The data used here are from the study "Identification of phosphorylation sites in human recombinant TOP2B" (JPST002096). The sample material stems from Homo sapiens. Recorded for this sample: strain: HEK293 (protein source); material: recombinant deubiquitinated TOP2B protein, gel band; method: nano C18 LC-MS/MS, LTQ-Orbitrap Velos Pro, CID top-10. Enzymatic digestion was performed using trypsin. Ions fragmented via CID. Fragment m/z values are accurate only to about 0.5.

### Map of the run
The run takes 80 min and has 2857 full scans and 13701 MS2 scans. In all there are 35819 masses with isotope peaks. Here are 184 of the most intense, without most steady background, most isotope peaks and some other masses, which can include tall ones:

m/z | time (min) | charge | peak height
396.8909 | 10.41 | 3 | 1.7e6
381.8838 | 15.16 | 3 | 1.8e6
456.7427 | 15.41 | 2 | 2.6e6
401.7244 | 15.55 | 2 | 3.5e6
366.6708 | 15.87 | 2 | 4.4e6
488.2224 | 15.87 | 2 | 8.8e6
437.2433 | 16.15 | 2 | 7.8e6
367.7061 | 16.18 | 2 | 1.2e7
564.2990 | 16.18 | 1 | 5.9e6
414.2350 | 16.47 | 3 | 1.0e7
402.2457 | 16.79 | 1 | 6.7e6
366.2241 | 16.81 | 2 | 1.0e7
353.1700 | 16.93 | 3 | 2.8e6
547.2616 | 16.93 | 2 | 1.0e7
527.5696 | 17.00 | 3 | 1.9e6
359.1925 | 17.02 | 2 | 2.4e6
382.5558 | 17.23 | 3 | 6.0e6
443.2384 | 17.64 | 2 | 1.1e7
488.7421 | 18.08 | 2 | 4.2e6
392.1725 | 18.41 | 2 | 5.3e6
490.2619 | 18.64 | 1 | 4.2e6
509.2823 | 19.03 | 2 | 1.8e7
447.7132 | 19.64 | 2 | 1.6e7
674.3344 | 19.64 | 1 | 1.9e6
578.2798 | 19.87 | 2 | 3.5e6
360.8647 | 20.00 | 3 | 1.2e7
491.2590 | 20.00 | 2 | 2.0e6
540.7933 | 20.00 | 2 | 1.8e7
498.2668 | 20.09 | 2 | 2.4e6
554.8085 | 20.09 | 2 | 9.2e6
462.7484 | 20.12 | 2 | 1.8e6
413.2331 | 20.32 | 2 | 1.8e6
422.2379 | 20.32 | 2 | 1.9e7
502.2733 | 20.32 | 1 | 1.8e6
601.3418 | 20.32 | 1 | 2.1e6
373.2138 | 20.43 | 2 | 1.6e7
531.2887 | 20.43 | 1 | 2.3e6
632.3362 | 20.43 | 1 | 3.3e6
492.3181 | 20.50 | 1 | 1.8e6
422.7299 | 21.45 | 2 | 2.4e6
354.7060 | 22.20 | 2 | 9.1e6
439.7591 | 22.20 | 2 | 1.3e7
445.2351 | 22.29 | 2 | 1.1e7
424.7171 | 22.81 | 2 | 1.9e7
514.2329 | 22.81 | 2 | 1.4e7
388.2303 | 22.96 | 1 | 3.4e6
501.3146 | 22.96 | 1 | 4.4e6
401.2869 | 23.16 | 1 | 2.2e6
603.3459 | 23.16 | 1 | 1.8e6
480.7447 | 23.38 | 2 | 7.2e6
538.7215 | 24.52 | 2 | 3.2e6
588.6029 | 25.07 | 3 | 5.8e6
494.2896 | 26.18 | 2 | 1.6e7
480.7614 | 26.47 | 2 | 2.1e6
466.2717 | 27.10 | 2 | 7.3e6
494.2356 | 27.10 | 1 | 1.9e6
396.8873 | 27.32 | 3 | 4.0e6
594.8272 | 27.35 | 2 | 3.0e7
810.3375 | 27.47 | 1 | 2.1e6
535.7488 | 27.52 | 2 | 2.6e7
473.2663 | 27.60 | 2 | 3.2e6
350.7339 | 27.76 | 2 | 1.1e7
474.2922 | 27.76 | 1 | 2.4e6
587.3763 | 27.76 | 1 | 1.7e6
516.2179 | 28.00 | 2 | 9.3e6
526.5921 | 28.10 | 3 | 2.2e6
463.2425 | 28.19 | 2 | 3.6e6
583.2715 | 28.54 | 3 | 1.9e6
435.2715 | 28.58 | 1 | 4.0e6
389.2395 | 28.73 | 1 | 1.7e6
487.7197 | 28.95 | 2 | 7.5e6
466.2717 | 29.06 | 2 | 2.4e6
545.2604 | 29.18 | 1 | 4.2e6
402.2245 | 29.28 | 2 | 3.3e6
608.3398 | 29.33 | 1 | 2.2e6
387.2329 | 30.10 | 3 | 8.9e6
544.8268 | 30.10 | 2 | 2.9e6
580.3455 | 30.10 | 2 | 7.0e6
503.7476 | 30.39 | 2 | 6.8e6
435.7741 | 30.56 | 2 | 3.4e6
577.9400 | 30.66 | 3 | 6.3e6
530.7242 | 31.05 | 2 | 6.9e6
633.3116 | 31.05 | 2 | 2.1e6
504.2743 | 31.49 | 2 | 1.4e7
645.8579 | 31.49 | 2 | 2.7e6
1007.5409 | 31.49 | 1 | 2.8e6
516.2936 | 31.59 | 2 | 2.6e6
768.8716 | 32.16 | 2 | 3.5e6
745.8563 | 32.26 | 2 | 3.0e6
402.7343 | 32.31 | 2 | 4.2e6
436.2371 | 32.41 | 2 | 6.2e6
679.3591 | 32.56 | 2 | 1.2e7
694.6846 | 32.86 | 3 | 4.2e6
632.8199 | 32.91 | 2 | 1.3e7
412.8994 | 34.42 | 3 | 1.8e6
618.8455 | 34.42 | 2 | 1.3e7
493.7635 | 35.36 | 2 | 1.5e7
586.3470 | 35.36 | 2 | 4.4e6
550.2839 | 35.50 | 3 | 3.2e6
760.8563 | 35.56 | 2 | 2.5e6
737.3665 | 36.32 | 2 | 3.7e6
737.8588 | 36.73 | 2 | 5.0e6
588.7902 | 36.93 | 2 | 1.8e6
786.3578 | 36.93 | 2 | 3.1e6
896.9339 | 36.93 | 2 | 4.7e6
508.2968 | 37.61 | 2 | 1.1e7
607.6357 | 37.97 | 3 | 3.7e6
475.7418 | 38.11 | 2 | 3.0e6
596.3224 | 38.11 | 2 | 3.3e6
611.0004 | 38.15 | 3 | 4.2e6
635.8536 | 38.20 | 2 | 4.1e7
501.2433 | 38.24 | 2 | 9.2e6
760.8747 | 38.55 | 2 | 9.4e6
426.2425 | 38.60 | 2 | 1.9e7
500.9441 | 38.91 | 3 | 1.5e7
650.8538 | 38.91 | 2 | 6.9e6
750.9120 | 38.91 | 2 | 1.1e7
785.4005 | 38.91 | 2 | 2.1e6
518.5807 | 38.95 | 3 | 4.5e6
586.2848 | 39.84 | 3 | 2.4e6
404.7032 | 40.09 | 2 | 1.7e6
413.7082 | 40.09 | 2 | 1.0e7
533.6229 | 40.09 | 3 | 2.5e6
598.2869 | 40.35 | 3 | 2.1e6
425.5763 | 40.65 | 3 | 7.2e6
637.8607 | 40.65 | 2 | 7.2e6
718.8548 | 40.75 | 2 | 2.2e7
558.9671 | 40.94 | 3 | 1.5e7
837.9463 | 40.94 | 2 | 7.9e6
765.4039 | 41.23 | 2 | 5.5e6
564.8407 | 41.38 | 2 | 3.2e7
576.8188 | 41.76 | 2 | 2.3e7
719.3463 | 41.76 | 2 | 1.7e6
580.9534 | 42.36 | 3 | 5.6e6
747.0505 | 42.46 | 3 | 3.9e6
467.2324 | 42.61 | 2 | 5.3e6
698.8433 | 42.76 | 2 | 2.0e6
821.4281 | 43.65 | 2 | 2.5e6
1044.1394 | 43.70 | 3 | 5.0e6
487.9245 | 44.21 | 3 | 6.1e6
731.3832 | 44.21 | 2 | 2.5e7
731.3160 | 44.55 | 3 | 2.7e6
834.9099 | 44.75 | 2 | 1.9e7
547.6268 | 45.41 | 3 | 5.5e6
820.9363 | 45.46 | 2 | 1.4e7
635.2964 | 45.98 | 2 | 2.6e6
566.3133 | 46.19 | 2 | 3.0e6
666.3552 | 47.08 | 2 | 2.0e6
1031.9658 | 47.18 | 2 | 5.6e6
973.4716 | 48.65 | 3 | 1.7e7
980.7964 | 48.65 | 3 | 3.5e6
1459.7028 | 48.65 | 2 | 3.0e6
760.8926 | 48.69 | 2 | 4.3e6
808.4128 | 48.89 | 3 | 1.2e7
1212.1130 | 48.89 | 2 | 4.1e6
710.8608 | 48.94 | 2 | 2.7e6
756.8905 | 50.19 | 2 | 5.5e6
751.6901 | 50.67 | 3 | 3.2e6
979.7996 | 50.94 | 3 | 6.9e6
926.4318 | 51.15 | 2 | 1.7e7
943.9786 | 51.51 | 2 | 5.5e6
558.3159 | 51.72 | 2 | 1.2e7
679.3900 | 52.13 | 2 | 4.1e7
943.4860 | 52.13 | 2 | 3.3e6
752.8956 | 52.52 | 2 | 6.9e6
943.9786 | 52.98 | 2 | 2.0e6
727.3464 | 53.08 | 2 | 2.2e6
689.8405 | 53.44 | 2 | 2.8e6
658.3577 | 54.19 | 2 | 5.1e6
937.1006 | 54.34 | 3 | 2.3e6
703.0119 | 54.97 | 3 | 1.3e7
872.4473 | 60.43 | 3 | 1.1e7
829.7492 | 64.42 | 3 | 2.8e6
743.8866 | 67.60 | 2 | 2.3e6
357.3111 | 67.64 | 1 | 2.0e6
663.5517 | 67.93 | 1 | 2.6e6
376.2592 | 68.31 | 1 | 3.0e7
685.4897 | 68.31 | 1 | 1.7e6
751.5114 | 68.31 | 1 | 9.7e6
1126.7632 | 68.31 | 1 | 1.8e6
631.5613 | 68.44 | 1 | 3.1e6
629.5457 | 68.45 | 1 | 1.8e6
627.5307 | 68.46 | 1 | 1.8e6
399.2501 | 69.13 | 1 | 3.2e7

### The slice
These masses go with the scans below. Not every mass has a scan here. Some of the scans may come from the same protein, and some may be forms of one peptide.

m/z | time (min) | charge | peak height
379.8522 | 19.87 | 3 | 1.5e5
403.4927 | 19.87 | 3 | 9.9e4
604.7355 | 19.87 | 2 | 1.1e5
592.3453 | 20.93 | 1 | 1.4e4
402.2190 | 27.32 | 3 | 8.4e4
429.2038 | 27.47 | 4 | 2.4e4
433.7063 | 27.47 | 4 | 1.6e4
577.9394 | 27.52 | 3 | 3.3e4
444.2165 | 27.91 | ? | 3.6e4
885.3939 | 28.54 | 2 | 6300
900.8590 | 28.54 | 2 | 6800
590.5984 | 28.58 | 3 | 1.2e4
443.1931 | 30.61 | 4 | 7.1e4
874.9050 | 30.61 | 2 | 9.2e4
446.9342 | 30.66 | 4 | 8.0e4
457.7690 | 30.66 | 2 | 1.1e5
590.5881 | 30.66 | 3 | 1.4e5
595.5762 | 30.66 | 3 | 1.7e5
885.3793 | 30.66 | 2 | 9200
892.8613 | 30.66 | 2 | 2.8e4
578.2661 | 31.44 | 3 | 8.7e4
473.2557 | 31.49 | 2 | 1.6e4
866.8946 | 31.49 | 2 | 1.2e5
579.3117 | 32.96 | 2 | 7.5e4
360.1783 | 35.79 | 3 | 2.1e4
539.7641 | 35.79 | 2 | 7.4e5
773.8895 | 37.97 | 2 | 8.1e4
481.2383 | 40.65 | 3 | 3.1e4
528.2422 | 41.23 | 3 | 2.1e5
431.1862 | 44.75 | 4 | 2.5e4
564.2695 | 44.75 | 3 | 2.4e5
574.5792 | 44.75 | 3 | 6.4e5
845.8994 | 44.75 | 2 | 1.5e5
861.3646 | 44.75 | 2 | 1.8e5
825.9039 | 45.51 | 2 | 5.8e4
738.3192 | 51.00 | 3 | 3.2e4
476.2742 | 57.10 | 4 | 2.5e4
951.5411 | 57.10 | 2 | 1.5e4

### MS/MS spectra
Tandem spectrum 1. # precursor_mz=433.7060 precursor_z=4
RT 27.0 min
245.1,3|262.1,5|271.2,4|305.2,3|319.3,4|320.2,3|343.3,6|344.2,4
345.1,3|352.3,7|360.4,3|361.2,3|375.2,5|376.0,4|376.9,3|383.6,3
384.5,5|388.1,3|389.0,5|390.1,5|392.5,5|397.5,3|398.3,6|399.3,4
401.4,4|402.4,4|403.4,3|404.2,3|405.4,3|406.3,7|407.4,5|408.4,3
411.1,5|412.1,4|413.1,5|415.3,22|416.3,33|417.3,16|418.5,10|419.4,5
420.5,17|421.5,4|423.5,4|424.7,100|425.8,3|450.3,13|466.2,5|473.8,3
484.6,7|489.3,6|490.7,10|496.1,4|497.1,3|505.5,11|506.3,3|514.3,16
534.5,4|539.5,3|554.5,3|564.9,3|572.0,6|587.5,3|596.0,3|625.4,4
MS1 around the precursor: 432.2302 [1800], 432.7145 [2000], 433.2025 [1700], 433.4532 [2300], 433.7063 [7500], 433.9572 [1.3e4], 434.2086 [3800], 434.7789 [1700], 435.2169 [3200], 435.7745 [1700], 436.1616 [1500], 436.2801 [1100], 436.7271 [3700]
Assignment: IMIMTDQDQDGSHIK (98%)
Annotated peaks: 415.3 = y11^3, 450.3 = y8^2, 489.3 = b4, 505.5 = y9-18^2, 514.3 = y9^2

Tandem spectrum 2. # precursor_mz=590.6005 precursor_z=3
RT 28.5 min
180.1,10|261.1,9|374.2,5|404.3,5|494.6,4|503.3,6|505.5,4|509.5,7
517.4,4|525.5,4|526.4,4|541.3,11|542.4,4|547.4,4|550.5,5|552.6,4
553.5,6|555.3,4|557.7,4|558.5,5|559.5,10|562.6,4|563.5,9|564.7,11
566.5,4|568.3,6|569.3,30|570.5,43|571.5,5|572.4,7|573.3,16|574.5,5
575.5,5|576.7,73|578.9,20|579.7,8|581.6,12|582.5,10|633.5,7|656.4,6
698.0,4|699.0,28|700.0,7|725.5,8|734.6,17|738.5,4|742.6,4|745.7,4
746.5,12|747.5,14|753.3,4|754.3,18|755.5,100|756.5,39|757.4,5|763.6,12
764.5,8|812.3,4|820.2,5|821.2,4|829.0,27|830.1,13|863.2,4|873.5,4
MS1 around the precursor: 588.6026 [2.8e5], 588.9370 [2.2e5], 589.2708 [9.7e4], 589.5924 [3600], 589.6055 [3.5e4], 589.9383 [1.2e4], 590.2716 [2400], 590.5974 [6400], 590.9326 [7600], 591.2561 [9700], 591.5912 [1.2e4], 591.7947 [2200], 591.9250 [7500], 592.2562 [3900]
Assignment: IM(+15.99)IMTDQDQDGSHIK with a sodium ion in place of a proton (+21.982 Da) (unlocalised) (90%)
Annotated peaks: 261.1 = b2, 374.2 = b3, 541.3 = y5, 542.4 = y5 M+1, 633.5 = y11^2, 656.4 = y6, 699.0 = y12^2, 755.5 = y13^2, 812.3 = b14^2, 829.0 = y14^2

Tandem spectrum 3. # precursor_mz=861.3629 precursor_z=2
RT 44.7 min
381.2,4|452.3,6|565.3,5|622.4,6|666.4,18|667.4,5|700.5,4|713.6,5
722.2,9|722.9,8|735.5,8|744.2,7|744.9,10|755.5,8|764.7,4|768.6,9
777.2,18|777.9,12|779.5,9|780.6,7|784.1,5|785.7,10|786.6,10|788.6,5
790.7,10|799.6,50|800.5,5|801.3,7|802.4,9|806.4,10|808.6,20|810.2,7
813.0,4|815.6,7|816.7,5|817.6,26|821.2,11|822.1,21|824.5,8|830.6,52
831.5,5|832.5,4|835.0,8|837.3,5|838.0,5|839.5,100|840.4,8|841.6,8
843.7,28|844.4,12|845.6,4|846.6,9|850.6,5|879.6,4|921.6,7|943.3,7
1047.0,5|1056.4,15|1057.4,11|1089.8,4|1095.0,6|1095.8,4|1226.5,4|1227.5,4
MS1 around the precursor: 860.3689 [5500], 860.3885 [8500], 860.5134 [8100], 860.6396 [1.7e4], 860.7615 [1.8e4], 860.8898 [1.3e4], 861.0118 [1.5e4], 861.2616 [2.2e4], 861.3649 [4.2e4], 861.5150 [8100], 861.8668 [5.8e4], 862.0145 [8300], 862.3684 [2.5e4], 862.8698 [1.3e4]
Assignment: YAGPEDDAAITLAFSK with an iron(III) ion in place of three protons (+52.911 Da) (unlocalised) (40%)
Annotated peaks: 381.2 = y3, 452.3 = y4, 565.3 = y5, 666.4 = y6, 735.5 = y14-18^2, 779.5 = y7, 801.3 = b7, 850.6 = y8, 921.6 = y9, 943.3 = b9, 1056.4 = b10, 1057.4 = b10 M+1

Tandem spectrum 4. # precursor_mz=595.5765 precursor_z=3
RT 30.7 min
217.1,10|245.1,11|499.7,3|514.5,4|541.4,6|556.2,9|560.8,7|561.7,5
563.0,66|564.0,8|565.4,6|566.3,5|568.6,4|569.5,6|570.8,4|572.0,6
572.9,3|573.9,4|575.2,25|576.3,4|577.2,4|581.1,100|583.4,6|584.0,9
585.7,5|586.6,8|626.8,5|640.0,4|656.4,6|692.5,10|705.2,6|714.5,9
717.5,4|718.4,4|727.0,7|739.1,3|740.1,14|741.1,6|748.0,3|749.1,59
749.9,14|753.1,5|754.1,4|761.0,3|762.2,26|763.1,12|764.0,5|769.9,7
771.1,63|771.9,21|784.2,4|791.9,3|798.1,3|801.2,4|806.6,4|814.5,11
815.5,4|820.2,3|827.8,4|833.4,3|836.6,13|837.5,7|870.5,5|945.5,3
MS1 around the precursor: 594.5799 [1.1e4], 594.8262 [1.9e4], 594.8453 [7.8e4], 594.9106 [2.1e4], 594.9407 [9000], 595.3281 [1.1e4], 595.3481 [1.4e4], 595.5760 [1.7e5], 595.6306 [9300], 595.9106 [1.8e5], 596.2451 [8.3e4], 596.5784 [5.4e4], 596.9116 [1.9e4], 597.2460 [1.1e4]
Against scan 2, this peptide measures about 14.93 Da heavier. Recurring here: that scan's y5 and y6. Shifted by that mass, divided by the ion's charge: that scan's y14^2 to 836.6.
Assignment: IMIMTDQDQDGSHIK + an iron(III) ion in place of three protons (+52.911 Da) (site open) (90%)
Annotated peaks: 217.1 = a2, 245.1 = b2, 541.4 = y5, 556.2 = b9-18^2, 656.4 = y6, 714.5 = y12^2, 771.1 = y13^2, 833.4 = b7, 836.6 = y14^2

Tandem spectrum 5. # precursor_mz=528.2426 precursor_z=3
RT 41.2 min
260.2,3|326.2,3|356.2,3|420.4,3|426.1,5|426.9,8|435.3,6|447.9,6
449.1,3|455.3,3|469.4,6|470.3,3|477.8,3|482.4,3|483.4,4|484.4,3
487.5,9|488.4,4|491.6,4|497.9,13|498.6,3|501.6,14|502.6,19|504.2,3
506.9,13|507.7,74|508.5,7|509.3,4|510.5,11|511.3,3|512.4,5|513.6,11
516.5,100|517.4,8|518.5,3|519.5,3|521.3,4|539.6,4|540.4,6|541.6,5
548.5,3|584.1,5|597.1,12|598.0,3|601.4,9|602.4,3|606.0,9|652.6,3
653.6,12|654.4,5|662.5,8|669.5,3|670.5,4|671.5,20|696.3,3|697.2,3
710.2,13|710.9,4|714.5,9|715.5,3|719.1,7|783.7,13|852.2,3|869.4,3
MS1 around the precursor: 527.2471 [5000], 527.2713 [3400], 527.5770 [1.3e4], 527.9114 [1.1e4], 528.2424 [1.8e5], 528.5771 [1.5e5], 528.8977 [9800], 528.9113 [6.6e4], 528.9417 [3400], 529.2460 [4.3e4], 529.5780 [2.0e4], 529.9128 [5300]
Assignment: no peptide assigned

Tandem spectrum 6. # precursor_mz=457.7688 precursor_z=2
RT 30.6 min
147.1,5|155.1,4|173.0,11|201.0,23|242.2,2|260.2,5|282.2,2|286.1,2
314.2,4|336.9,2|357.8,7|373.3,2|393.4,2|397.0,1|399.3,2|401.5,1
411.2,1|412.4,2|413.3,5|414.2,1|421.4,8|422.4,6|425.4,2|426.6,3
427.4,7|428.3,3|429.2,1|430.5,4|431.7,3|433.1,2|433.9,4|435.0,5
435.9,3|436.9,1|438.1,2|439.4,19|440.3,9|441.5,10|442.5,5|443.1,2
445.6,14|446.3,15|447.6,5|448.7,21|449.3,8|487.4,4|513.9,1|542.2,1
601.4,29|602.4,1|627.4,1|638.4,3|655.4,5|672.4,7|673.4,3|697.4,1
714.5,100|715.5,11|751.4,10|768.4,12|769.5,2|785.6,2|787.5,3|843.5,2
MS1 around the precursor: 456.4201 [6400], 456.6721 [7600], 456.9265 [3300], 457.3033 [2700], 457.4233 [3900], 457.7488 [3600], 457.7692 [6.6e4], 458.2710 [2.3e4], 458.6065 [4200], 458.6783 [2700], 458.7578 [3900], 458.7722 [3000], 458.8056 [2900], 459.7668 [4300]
Assignment: AEINNIIK (99%)
Annotated peaks: 147.1 = y1, 173.0 = a2, 201.0 = b2, 260.2 = y2, 314.2 = b3, 357.8 = y6^2, 448.7 = parent-18^2, 487.4 = y4, 601.4 = y5, 602.4 = y5 M+1, 638.4 = b6-17, 655.4 = b6, 714.5 = y6, 715.5 = y6 M+1, 751.4 = b7-17, 768.4 = b7, 769.5 = b7 M+1

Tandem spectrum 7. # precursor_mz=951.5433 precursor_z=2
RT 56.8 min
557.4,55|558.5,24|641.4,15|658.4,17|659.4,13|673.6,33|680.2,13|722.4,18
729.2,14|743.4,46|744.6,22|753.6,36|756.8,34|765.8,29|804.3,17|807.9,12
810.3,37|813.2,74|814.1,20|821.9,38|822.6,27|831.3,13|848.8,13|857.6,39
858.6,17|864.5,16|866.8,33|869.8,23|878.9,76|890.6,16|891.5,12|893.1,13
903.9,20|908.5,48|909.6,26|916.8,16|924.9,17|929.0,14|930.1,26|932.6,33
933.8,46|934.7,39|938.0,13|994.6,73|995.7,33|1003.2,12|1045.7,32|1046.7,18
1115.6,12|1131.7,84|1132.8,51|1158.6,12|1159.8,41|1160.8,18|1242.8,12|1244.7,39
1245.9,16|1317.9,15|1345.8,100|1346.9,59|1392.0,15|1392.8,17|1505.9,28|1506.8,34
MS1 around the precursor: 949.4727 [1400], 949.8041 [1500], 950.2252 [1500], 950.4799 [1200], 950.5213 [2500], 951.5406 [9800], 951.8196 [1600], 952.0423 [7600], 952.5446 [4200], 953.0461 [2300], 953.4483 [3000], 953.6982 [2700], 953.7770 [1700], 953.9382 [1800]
Assignment: GLLINFIHHNWPSLLK (99%)
Annotated peaks: 557.4 = y5, 558.5 = y5 M+1, 641.4 = b6-17, 658.4 = b6, 673.6 = b11^2, 743.4 = y6, 753.6 = b7-18 or y12^2, 810.3 = y13^2, 857.6 = y7, 858.6 = y7 M+1, 866.8 = y14^2, 890.6 = b8-18, 908.5 = b8, 909.6 = b8 M+1, 994.6 = y8, 995.7 = y8 M+1, 1045.7 = b9, 1046.7 = b9 M+1, 1131.7 = y9, 1132.8 = y9 M+1, 1159.8 = b10, 1160.8 = b10 M+1, 1244.7 = y10, 1245.9 = y10 M+1, 1345.8 = b11, 1346.9 = b11 M+1, 1392.0 = y11, 1505.9 = y12

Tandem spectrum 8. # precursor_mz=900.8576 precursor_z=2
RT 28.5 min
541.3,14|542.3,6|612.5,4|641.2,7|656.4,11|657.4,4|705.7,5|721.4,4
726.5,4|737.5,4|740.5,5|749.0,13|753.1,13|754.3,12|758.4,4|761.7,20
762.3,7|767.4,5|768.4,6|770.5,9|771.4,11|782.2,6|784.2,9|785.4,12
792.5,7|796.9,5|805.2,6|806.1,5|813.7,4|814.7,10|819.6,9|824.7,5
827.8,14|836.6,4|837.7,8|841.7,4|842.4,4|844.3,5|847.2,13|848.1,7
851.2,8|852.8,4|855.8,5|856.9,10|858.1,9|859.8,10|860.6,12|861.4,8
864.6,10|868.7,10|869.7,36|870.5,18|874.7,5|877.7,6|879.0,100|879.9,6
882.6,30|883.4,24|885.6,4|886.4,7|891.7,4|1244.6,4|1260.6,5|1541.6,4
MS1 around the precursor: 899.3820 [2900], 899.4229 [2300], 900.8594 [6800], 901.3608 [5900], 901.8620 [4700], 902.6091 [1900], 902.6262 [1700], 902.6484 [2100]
Compared with scan 4, the neutral mass is about 15.99 Da heavier. Shared peaks include that scan's y5 and y6. Moved by the same mass, divided by the ion's charge: that scan's y14^2 to 844.3.
Assignment: IM(+15.99)IMTDQDQDGSHIK with an iron(III) ion in place of three protons (+52.911 Da) (unlocalised) (60%); IMIM(+15.99)TDQDQDGSHIK and an iron(III) ion in place of three protons (+52.911 Da), position not fixed by the fragments (30%)
Annotated peaks, taking the likeliest candidate: 541.3 = y5, 542.3 = y5 M+1, 656.4 = y6, 657.4 = y6 M+1, 767.4 = y7-17, 784.2 = y7, 827.8 = b14^2, 844.3 = y14^2, 1541.6 = b13

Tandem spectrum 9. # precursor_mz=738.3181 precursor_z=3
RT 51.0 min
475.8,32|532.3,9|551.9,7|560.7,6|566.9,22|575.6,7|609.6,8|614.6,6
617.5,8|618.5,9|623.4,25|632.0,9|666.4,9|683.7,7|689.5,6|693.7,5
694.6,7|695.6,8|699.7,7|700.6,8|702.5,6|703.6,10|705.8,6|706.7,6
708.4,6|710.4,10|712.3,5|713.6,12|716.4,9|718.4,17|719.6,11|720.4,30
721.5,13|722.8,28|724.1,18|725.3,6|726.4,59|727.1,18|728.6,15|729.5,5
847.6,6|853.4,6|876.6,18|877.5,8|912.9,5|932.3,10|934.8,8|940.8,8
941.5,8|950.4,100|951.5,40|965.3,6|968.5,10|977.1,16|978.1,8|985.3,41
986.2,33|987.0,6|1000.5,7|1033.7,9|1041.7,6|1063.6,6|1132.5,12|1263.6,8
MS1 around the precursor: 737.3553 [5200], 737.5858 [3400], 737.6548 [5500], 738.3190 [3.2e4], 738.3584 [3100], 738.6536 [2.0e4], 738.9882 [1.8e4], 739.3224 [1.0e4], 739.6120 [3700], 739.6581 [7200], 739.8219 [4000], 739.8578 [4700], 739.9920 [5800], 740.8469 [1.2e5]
Assignment: none found

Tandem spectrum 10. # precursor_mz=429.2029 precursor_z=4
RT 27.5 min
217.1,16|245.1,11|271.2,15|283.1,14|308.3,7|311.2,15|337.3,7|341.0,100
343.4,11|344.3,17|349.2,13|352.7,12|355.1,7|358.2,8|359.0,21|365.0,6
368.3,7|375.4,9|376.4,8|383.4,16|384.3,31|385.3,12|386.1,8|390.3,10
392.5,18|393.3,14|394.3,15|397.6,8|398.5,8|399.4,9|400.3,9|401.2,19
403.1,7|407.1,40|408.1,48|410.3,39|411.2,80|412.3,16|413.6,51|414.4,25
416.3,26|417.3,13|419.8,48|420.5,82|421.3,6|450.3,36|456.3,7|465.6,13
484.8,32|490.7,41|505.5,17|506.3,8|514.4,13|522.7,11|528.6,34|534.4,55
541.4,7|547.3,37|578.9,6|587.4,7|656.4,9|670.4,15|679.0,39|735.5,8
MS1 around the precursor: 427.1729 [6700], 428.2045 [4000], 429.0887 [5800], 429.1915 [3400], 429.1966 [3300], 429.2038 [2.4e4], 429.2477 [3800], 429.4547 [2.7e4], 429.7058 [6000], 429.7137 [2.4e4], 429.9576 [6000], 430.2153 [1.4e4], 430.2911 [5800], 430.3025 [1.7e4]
Assignment: IMIMT(-18.01)DQDQDGSHIK (45%); IMIMTD(-18.01)QDQDGSHIK (40%)
Annotated peaks, taking the likeliest candidate: 217.1 = a2, 245.1 = b2, 271.2 = y5^2, 358.2 = b3, 399.4 = b7-18^2, 408.1 = b7^2, 450.3 = y8^2, 490.7 = y13^3, 514.4 = y9^2, 534.4 = y14^3, 541.4 = y5, 587.4 = b10^2, 656.4 = y6, 679.0 = y12^2, 735.5 = y13^2

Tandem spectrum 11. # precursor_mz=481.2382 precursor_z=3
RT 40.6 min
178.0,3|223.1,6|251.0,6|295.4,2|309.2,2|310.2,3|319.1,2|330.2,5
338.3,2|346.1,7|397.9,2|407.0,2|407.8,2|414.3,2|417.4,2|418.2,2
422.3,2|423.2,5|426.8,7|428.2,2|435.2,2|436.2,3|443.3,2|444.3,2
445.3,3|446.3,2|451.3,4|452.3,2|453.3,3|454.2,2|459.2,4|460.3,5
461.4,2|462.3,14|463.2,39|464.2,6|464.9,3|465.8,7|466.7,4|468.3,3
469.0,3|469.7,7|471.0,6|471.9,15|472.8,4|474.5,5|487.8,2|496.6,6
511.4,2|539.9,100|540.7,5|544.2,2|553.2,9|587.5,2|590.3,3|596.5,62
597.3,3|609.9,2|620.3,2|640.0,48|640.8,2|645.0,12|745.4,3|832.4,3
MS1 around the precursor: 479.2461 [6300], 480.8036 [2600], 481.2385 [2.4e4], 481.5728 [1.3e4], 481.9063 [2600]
Assignment: YSIPEFDEWKK (99%)
Annotated peaks: 223.1 = a2, 251.0 = b2, 539.9 = y8^2, 596.5 = y9^2, 640.0 = y10^2

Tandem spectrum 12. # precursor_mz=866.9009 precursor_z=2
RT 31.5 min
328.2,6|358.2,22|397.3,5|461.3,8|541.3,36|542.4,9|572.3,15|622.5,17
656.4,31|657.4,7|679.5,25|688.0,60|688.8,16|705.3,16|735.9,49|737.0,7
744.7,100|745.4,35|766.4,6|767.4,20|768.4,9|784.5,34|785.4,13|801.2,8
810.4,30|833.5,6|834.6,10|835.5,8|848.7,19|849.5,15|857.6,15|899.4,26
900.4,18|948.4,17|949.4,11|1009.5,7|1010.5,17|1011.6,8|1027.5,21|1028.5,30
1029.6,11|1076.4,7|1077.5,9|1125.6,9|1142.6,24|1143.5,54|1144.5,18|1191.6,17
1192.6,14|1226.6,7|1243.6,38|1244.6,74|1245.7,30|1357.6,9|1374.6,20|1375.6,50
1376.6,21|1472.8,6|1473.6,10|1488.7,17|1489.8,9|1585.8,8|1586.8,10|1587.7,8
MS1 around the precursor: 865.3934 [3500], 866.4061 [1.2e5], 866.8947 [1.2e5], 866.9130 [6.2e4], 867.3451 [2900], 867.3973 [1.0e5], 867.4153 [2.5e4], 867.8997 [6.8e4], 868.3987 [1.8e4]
Against scan 4, the neutral mass is about 51.92 Da lighter. Shared peaks include scan 4's b7, y5 and y6. Shifted by that mass, divided by the ion's charge: scan 4's y13^2 to 744.7, y14^2 to 810.4.
Assignment: IMIMTDQDQ(+0.98)DGSHIK (65%); IMIMTDQ(+0.98)DQDGSHIK (30%)
Annotated peaks, taking the likeliest candidate: 358.2 = b3, 397.3 = y3, 461.3 = a4, 541.3 = y5, 542.4 = y5 M+1, 572.3 = b5-18, 656.4 = y6, 657.4 = y6 M+1, 679.5 = y12-18^2, 705.3 = b6, 735.9 = y13-18^2, 744.7 = y13^2, 767.4 = y7-18, 785.4 = y7, 810.4 = y14^2, 833.5 = b7, 900.4 = y8, 948.4 = b8, 949.4 = b8 M+1, 1010.5 = y9-18, 1011.6 = y9-18 M+1, 1028.5 = y9, 1029.6 = y9 M+1, 1077.5 = b9, 1143.5 = y10, 1144.5 = y10 M+1, 1226.6 = y11-18, 1244.6 = y11, 1245.7 = y11 M+1, 1357.6 = y12-18, 1375.6 = y12, 1376.6 = y12 M+1, 1473.6 = b13, 1488.7 = y13, 1489.8 = y13 M+1, 1586.8 = b14, 1587.7 = b14 M+1

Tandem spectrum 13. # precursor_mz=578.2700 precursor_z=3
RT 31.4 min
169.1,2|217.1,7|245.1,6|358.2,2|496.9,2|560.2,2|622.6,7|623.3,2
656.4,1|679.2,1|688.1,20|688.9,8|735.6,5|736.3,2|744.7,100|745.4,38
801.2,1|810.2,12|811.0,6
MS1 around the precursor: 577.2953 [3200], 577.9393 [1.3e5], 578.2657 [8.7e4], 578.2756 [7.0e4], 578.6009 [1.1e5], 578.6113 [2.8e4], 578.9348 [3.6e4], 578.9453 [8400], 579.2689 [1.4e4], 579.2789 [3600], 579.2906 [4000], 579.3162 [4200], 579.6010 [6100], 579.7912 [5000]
Assignment: IMIMTDQ(+0.98)DQDGSHIK (30%); IMIMTDQDQ(+0.98)DGSHIK (30%); IMIMTDQDQDGSHIK at M+1 (25%)
Annotated peaks, taking the likeliest candidate: 217.1 = a2, 245.1 = b2, 358.2 = b3, 496.9 = y13^3, 656.4 = y6, 688.1 = y12^2, 744.7 = y13^2, 810.2 = y14^2

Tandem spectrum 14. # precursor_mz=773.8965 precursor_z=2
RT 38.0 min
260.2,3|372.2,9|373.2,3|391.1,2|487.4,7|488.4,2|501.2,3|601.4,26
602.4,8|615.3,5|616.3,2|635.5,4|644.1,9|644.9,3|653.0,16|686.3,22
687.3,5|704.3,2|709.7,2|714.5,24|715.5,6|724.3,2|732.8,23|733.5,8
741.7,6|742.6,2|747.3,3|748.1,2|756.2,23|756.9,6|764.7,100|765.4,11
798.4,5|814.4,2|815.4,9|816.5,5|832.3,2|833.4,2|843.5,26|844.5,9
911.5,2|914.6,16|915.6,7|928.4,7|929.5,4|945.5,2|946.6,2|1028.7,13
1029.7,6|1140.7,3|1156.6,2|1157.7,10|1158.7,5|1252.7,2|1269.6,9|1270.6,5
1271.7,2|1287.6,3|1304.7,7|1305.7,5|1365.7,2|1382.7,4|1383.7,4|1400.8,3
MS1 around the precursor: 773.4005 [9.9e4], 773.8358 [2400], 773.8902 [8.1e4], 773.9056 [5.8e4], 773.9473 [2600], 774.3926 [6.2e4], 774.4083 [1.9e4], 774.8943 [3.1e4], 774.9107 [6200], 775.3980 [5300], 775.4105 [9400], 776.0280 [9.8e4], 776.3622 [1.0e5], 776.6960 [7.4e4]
Relative to scan 6, the neutral mass is about 632.26 Da heavier. Shared peaks include that scan's y2, y4, y5 and y6. Shifted by that mass: scan 6's b2 to 833.4 (b7 here).
Assignment: QIM(+15.99)EN(+0.98)AEINNIIK (70%); Q(+0.98)IM(+15.99)ENAEINNIIK (30%)
Annotated peaks, taking the likeliest candidate: 260.2 = y2, 372.2 = b3-17, 487.4 = y4, 488.4 = y4 M+1, 501.2 = b4-17, 601.4 = y5, 602.4 = y5 M+1, 615.3 = b5-18, 686.3 = b6-18, 704.3 = b6, 714.5 = y6, 715.5 = y6 M+1, 764.7 = parent-18^2, 815.4 = b7-18, 833.4 = b7, 843.5 = y7, 844.5 = y7 M+1, 914.6 = y8, 915.6 = y8 M+1, 928.4 = b8-18, 1140.7 = y10-18, 1156.6 = b10-18, 1269.6 = b11-18, 1382.7 = b12-18

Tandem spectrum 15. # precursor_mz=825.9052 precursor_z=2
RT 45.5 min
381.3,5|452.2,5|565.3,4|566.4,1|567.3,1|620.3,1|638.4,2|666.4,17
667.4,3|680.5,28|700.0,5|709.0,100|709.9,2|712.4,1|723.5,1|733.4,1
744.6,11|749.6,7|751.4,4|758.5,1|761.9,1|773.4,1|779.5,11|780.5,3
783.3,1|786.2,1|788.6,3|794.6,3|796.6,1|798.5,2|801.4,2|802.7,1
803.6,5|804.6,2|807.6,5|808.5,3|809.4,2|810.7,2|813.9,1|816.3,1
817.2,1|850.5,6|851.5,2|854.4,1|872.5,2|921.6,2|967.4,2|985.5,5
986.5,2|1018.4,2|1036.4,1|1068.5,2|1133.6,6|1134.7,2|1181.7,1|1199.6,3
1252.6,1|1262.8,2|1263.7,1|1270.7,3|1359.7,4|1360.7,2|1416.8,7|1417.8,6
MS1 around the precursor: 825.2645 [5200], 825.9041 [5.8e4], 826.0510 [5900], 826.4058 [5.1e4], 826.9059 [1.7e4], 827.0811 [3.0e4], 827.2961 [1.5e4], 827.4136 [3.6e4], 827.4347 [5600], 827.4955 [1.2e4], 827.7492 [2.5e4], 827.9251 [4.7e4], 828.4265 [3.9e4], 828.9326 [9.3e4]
Assignment: YAGPED(-18.01)DAAITLAFSK (55%); YAGPEDD(-18.01)AAITLAFSK (30%)
Annotated peaks, taking the likeliest candidate: 381.3 = y3, 452.2 = y4, 565.3 = y5, 566.4 = y5 M+1, 666.4 = y6, 667.4 = y6 M+1, 680.5 = y13^2, 700.0 = y14-18^2, 709.0 = y14^2, 744.6 = y15^2, 779.5 = y7, 780.5 = y7 M+1, 801.4 = b8, 850.5 = y8, 851.5 = y8 M+1, 921.6 = y9, 967.4 = b10-18, 985.5 = b10, 986.5 = b10 M+1, 1133.6 = y11, 1134.7 = y11 M+1, 1199.6 = b12, 1270.7 = b13, 1359.7 = y13, 1360.7 = y13 M+1, 1416.8 = y14

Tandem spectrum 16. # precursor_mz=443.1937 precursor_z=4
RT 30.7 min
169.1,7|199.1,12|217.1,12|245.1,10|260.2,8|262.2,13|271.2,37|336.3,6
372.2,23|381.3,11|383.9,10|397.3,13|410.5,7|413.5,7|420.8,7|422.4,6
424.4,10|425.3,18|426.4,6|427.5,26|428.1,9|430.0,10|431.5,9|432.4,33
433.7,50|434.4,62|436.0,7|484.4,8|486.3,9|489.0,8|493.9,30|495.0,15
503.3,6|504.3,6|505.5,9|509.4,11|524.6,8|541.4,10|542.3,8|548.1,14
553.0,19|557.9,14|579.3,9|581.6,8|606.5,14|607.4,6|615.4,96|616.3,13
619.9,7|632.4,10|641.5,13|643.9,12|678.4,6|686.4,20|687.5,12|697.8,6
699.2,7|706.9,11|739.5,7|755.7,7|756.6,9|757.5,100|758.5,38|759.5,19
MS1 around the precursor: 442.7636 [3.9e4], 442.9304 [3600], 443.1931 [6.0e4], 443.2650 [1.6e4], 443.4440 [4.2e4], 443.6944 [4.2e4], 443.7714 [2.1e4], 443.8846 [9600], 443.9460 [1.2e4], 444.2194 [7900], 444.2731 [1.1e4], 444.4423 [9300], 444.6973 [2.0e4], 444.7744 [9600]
Relative to scan 4, the neutral mass is about 14.96 Da lighter. Shared peaks include that scan's b2 and y5. Shifted by that mass, divided by the ion's charge: scan 4's y12^2 to 706.9.
Assignment: IMIMTDQDQDGSHIK with a calcium ion in place of two protons (+37.947 Da); the site is not settled (90%)
Annotated peaks: 217.1 = a2, 245.1 = b2, 260.2 = y2, 271.2 = y5^2, 397.3 = y3, 484.4 = y4, 493.9 = b8^2, 509.4 = y13^3, 541.4 = y5, 557.9 = b9^2, 615.4 = b10^2, 641.5 = y11^2, 643.9 = b11^2, 706.9 = y12^2, 755.7 = b13^2

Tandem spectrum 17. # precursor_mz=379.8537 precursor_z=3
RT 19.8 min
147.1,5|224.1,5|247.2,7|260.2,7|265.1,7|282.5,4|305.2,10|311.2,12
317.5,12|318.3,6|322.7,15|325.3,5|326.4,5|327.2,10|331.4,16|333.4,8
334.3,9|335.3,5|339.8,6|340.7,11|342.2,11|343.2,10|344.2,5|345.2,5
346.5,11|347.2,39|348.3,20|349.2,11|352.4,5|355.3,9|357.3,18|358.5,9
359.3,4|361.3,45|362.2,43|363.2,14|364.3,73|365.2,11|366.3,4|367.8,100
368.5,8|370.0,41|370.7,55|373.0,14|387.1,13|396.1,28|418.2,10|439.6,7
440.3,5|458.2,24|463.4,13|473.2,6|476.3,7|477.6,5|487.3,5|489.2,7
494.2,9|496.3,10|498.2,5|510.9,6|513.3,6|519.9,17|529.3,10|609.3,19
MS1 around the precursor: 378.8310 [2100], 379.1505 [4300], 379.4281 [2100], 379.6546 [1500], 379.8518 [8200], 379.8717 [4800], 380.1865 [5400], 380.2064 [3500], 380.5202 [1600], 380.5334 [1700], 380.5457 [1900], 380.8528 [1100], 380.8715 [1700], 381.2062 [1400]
Assignment: KSYDDAE(-18.01)SLK (85%)
Annotated peaks: 147.1 = y1, 260.2 = y2, 265.1 = y5^2, 305.2 = b5^2, 322.7 = y6^2, 340.7 = b6^2, 347.2 = y3, 396.1 = b7^2, 439.6 = b8^2, 458.2 = y4, 494.2 = b4, 496.3 = b9^2 or y9-18^2, 529.3 = y5, 609.3 = b5

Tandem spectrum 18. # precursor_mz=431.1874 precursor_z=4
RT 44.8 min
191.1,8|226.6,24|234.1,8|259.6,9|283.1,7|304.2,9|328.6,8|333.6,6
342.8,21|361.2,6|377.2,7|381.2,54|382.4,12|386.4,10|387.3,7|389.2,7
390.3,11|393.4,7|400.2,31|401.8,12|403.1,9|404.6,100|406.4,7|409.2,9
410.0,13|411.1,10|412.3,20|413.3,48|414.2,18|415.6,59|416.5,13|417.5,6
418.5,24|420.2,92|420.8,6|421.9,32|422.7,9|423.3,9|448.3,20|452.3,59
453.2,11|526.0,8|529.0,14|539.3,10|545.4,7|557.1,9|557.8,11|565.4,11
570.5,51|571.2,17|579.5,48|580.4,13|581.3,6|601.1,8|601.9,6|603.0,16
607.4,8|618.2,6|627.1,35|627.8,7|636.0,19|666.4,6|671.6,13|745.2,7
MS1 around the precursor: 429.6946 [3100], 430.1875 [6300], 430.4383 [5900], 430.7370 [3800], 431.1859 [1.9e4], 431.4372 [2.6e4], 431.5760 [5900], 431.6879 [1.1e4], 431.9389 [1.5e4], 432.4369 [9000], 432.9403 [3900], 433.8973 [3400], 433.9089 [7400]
Assignment: YAGPEDDAAITLAFSK with an iron(III) ion in place of three protons (+52.911 Da); the site is not settled (90%)
Annotated peaks: 226.6 = y4^2, 234.1 = y2, 381.2 = y3, 382.4 = y3 M+1, 389.2 = b4, 390.3 = y7^2, 452.3 = y4, 453.2 = y4 M+1, 529.0 = b10^2, 565.4 = y5, 570.5 = b11-18^2, 579.5 = b11^2, 603.0 = y11^2, 627.1 = b12-18^2, 636.0 = b12^2, 666.4 = y6, 671.6 = b13^2

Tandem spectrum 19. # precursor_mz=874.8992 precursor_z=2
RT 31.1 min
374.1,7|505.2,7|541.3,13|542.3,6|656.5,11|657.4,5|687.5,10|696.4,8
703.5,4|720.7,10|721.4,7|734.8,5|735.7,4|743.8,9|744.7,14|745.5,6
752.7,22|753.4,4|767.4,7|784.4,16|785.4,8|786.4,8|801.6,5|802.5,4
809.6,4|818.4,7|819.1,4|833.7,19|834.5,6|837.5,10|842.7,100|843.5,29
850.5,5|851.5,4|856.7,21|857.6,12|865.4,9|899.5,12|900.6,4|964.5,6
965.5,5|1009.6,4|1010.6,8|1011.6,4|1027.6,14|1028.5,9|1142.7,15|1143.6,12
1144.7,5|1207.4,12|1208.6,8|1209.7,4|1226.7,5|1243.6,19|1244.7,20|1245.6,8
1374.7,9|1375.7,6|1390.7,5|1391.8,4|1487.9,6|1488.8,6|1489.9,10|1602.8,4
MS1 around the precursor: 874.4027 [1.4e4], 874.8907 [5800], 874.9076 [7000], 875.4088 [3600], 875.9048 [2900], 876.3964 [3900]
Assignment: IM(+15.99)IMTDQDQDGSHIK at M+1 (35%); IM(+15.99)IMTDQ(+0.98)DQDGSHIK (30%); IMIM(+15.99)TDQ(+0.98)DQDGSHIK (15%); IM(+15.99)IMTDQDQ(+0.98)DGSHIK (5%)
Annotated peaks, taking the likeliest candidate: 505.2 = b4, 541.3 = y5, 542.3 = y5 M+1, 656.5 = y6, 657.4 = y6 M+1, 721.4 = b6, 744.7 = y13^2, 767.4 = y7-17, 784.4 = y7, 785.4 = y7 M+1, 865.4 = parent-18^2, 899.5 = y8, 900.6 = y8 M+1, 964.5 = b8, 965.5 = b8 M+1, 1009.6 = y9-18, 1010.6 = y9-17, 1011.6 = y9-17 M+1, 1027.6 = y9, 1028.5 = y9 M+1, 1142.7 = y10, 1143.6 = y10 M+1, 1207.4 = b10, 1208.6 = b10 M+1, 1243.6 = y11, 1374.7 = y12, 1375.7 = y12 M+1, 1487.9 = y13, 1488.8 = b13

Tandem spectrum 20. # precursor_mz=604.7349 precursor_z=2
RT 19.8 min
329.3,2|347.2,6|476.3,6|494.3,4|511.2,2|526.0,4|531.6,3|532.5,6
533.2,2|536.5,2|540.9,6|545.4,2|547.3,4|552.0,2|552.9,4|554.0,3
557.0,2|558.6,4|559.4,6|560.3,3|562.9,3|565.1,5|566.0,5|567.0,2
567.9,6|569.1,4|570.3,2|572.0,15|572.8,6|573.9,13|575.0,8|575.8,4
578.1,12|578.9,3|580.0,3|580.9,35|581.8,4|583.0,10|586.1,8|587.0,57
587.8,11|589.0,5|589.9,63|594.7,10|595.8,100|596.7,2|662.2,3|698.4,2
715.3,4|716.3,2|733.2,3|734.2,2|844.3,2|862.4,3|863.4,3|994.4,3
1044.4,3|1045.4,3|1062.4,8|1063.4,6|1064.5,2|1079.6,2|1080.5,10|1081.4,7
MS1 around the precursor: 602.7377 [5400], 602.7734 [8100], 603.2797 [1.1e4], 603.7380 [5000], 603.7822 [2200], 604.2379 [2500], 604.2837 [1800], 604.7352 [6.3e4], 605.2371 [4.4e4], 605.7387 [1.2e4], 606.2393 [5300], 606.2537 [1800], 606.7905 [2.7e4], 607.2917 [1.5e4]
Assignment: KSYDDAESLK + an iron(III) ion in place of three protons (+52.911 Da) (site open) (90%)
Annotated peaks: 329.3 = y3-18, 347.2 = y3, 494.3 = b4, 547.3 = y5, 595.8 = parent-18^2, 662.2 = b5, 733.2 = b6, 844.3 = b7-18, 862.4 = b7, 1044.4 = b9-18, 1062.4 = b9, 1080.5 = y9, 1081.4 = y9 M+1

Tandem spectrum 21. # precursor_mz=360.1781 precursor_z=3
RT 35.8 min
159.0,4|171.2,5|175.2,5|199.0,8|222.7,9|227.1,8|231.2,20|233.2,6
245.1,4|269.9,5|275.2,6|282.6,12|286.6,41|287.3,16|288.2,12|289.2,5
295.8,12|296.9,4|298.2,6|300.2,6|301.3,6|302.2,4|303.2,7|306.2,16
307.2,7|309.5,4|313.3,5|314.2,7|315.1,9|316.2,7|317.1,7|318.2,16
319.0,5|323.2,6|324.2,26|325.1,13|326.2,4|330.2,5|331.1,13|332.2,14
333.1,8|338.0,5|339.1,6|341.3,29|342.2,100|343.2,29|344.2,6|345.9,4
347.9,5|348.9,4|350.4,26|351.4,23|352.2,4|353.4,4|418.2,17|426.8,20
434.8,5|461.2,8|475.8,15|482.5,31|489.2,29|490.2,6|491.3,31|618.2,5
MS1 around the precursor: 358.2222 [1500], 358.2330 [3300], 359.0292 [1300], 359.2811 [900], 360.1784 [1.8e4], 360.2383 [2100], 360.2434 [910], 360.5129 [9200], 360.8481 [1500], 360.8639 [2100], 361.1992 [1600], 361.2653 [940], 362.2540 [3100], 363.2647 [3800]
Assignment: PEFDEWKK (99%)
Annotated peaks: 159.0 = immonium W, 227.1 = b2, 231.2 = y3^2, 275.2 = y2, 295.8 = y4^2, 426.8 = y6^2, 461.2 = y3, 482.5 = y7-18^2, 489.2 = b4, 490.2 = b4 M+1, 491.3 = y7^2, 618.2 = b5

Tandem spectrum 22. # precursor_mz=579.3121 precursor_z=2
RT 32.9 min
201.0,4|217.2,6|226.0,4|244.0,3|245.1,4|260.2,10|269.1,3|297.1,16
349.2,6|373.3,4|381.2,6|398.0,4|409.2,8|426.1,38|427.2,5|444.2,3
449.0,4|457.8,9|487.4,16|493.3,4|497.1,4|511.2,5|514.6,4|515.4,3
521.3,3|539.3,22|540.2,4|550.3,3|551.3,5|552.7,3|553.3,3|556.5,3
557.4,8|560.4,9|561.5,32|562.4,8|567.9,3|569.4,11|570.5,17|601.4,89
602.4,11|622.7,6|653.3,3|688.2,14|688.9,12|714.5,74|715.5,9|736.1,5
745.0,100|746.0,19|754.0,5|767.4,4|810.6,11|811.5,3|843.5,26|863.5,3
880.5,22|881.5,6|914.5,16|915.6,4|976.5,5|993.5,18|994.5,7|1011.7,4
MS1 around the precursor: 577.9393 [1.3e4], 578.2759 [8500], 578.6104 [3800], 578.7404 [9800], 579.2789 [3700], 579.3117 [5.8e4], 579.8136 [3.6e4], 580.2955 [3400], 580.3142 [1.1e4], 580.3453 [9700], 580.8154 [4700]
Against scan 6, this peptide measures about 243.09 Da heavier. Shared peaks include that scan's y2, y4, y5 and y6. Moved by the same mass: scan 6's b2 to 444.2 (b4 here), b3 to 557.4 (b5 here).
Assignment: ENAEINNIIK (99%)
Annotated peaks: 244.0 = b2, 260.2 = y2, 297.1 = b3-18, 373.3 = y3, 426.1 = b4-18, 444.2 = b4, 457.8 = y8^2, 487.4 = y4, 539.3 = b5-18, 557.4 = b5, 570.5 = parent-18^2, 601.4 = y5, 602.4 = y5 M+1, 653.3 = b6-18, 714.5 = y6, 715.5 = y6 M+1, 767.4 = b7-18, 843.5 = y7, 880.5 = b8-18, 914.5 = y8, 915.6 = y8 M+1, 993.5 = b9-18

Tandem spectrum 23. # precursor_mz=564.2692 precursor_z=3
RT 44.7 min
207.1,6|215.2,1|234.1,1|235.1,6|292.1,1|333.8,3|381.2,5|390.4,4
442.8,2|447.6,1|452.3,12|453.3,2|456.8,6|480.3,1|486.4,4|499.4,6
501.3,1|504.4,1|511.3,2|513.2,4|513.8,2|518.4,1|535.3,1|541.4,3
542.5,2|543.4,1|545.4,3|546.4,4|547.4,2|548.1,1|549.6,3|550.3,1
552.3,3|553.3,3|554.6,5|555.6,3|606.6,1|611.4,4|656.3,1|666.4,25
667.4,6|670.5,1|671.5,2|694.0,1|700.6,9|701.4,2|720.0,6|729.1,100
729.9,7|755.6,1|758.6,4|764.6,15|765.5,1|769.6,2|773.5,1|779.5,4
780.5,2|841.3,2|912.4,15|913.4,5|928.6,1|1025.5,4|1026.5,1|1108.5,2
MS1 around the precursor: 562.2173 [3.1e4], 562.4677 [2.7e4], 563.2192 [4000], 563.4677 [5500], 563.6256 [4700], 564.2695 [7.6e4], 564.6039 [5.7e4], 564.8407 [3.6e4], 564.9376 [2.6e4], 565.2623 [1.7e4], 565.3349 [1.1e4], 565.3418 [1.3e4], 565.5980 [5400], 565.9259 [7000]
Against scan 18, this peptide measures about 30.93 Da lighter. Shared peaks include that scan's y3, y4, y6 and y7^2. Moved by the same mass, divided by the ion's charge: scan 18's b10^2 to 513.2.
Assignment: YAGPEDDAAITLAFSK with a sodium ion in place of a proton (+21.982 Da); the site is not settled (90%)
Annotated peaks: 207.1 = a2, 235.1 = b2, 333.8 = y6^2, 381.2 = y3, 390.4 = y7^2, 452.3 = y4, 453.3 = y4 M+1, 456.8 = b9^2, 513.2 = b10^2, 611.4 = b12-18^2, 666.4 = y6, 667.4 = y6 M+1, 700.6 = y13^2, 720.0 = y14-18^2, 729.1 = y14^2, 764.6 = y15^2, 779.5 = y7, 780.5 = y7 M+1, 841.3 = b8, 912.4 = b9, 913.4 = b9 M+1, 1025.5 = b10, 1026.5 = b10 M+1, 1108.5 = b11-18

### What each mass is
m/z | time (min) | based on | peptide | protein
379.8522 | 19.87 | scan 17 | KSYDDAE(-18.01)SLK | TOP2B
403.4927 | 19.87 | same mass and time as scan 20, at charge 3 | KSYDDAESLK plus an iron(III) ion in place of three protons (+52.911 Da), site not determined | TOP2B
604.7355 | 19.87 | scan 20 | KSYDDAESLK, carrying an iron(III) ion in place of three protons (+52.911 Da) at an undetermined site | TOP2B
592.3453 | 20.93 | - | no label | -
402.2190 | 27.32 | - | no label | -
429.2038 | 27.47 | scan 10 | IMIMT(-18.01)DQDQDGSHIK (site uncertain) | TOP2B (or a close relative)
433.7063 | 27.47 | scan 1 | IMIMTDQDQDGSHIK | TOP2B (or a close relative)
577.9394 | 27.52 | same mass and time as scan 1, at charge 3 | IMIMTDQDQDGSHIK | TOP2B (or a close relative)
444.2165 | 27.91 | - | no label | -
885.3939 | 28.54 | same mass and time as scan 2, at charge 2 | IM(+15.99)IMTDQDQDGSHIK with a sodium ion in place of a proton (+21.982 Da); the site is not settled | TOP2B (or a close relative)
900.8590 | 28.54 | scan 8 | IM(+15.99)IMTDQDQDGSHIK, carrying an iron(III) ion in place of three protons (+52.911 Da) at an undetermined site (site uncertain) | TOP2B (or a close relative)
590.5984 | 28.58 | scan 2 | IM(+15.99)IMTDQDQDGSHIK + a sodium ion in place of a proton (+21.982 Da) (site open) | TOP2B (or a close relative)
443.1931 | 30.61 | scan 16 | IMIMTDQDQDGSHIK and a calcium ion in place of two protons (+37.947 Da), position not fixed by the fragments | TOP2B (or a close relative)
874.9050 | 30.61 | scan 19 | IM(+15.99)IMTDQDQDGSHIK at M+1 (modification uncertain) | TOP2B (or a close relative)
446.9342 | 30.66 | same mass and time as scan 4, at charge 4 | IMIMTDQDQDGSHIK and an iron(III) ion in place of three protons (+52.911 Da), position not fixed by the fragments | TOP2B (or a close relative)
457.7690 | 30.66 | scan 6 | AEINNIIK | TOP2B (or a close relative)
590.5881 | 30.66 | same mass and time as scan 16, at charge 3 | IMIMTDQDQDGSHIK + a calcium ion in place of two protons (+37.947 Da) (site open) | TOP2B (or a close relative)
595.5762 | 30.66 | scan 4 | IMIMTDQDQDGSHIK with an iron(III) ion in place of three protons (+52.911 Da) (unlocalised) | TOP2B (or a close relative)
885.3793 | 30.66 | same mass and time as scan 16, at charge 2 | IMIMTDQDQDGSHIK with a calcium ion in place of two protons (+37.947 Da) (unlocalised) | TOP2B (or a close relative)
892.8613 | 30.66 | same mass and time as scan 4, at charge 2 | IMIMTDQDQDGSHIK + an iron(III) ion in place of three protons (+52.911 Da) (site open) | TOP2B (or a close relative)
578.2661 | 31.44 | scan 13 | IMIMTDQ(+0.98)DQDGSHIK (modification uncertain) | TOP2B (or a close relative)
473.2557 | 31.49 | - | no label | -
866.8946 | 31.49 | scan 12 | IMIMTDQDQ(+0.98)DGSHIK (site uncertain) | TOP2B (or a close relative)
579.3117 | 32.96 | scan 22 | ENAEINNIIK | TOP2B (or a close relative)
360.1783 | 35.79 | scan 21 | PEFDEWKK | TOP2B
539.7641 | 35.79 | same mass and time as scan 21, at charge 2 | PEFDEWKK | TOP2B
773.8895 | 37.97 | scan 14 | QIM(+15.99)EN(+0.98)AEINNIIK (site uncertain) | TOP2B (or a close relative)
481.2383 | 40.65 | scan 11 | YSIPEFDEWKK | TOP2B
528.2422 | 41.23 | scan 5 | no label | -
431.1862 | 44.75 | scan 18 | YAGPEDDAAITLAFSK, carrying an iron(III) ion in place of three protons (+52.911 Da) at an undetermined site | TOP2B
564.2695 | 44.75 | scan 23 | YAGPEDDAAITLAFSK with a sodium ion in place of a proton (+21.982 Da) (unlocalised) | TOP2B
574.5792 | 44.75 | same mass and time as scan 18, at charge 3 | YAGPEDDAAITLAFSK with an iron(III) ion in place of three protons (+52.911 Da) (unlocalised) | TOP2B
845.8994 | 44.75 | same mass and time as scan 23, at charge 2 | YAGPEDDAAITLAFSK with a sodium ion in place of a proton (+21.982 Da) (unlocalised) | TOP2B
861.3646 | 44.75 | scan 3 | YAGPEDDAAITLAFSK + an iron(III) ion in place of three protons (+52.911 Da) (site open) (only a guess) | TOP2B, if the peptide is right
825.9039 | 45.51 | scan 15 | YAGPED(-18.01)DAAITLAFSK (site uncertain) | TOP2B
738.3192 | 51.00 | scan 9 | no label | -
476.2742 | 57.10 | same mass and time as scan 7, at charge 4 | GLLINFIHHNWPSLLK | TOP2B
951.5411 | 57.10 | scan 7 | GLLINFIHHNWPSLLK | TOP2B

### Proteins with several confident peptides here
- Scans 1, 2, 4, 6, 7, 8, 10, 11, 12, 13, 14, 15, 16, 17, 18, 19, 20, 21, 22 and 23: 9 peptides of DNA topoisomerase 2-beta (TOP2B, Q02880). These scans cover residues 521-533, 541-550, 557-587, 611-621 and 661-676 of its 1626 residues. 4 of the peptides could also come from a close relative. Scan 3 may belong here too.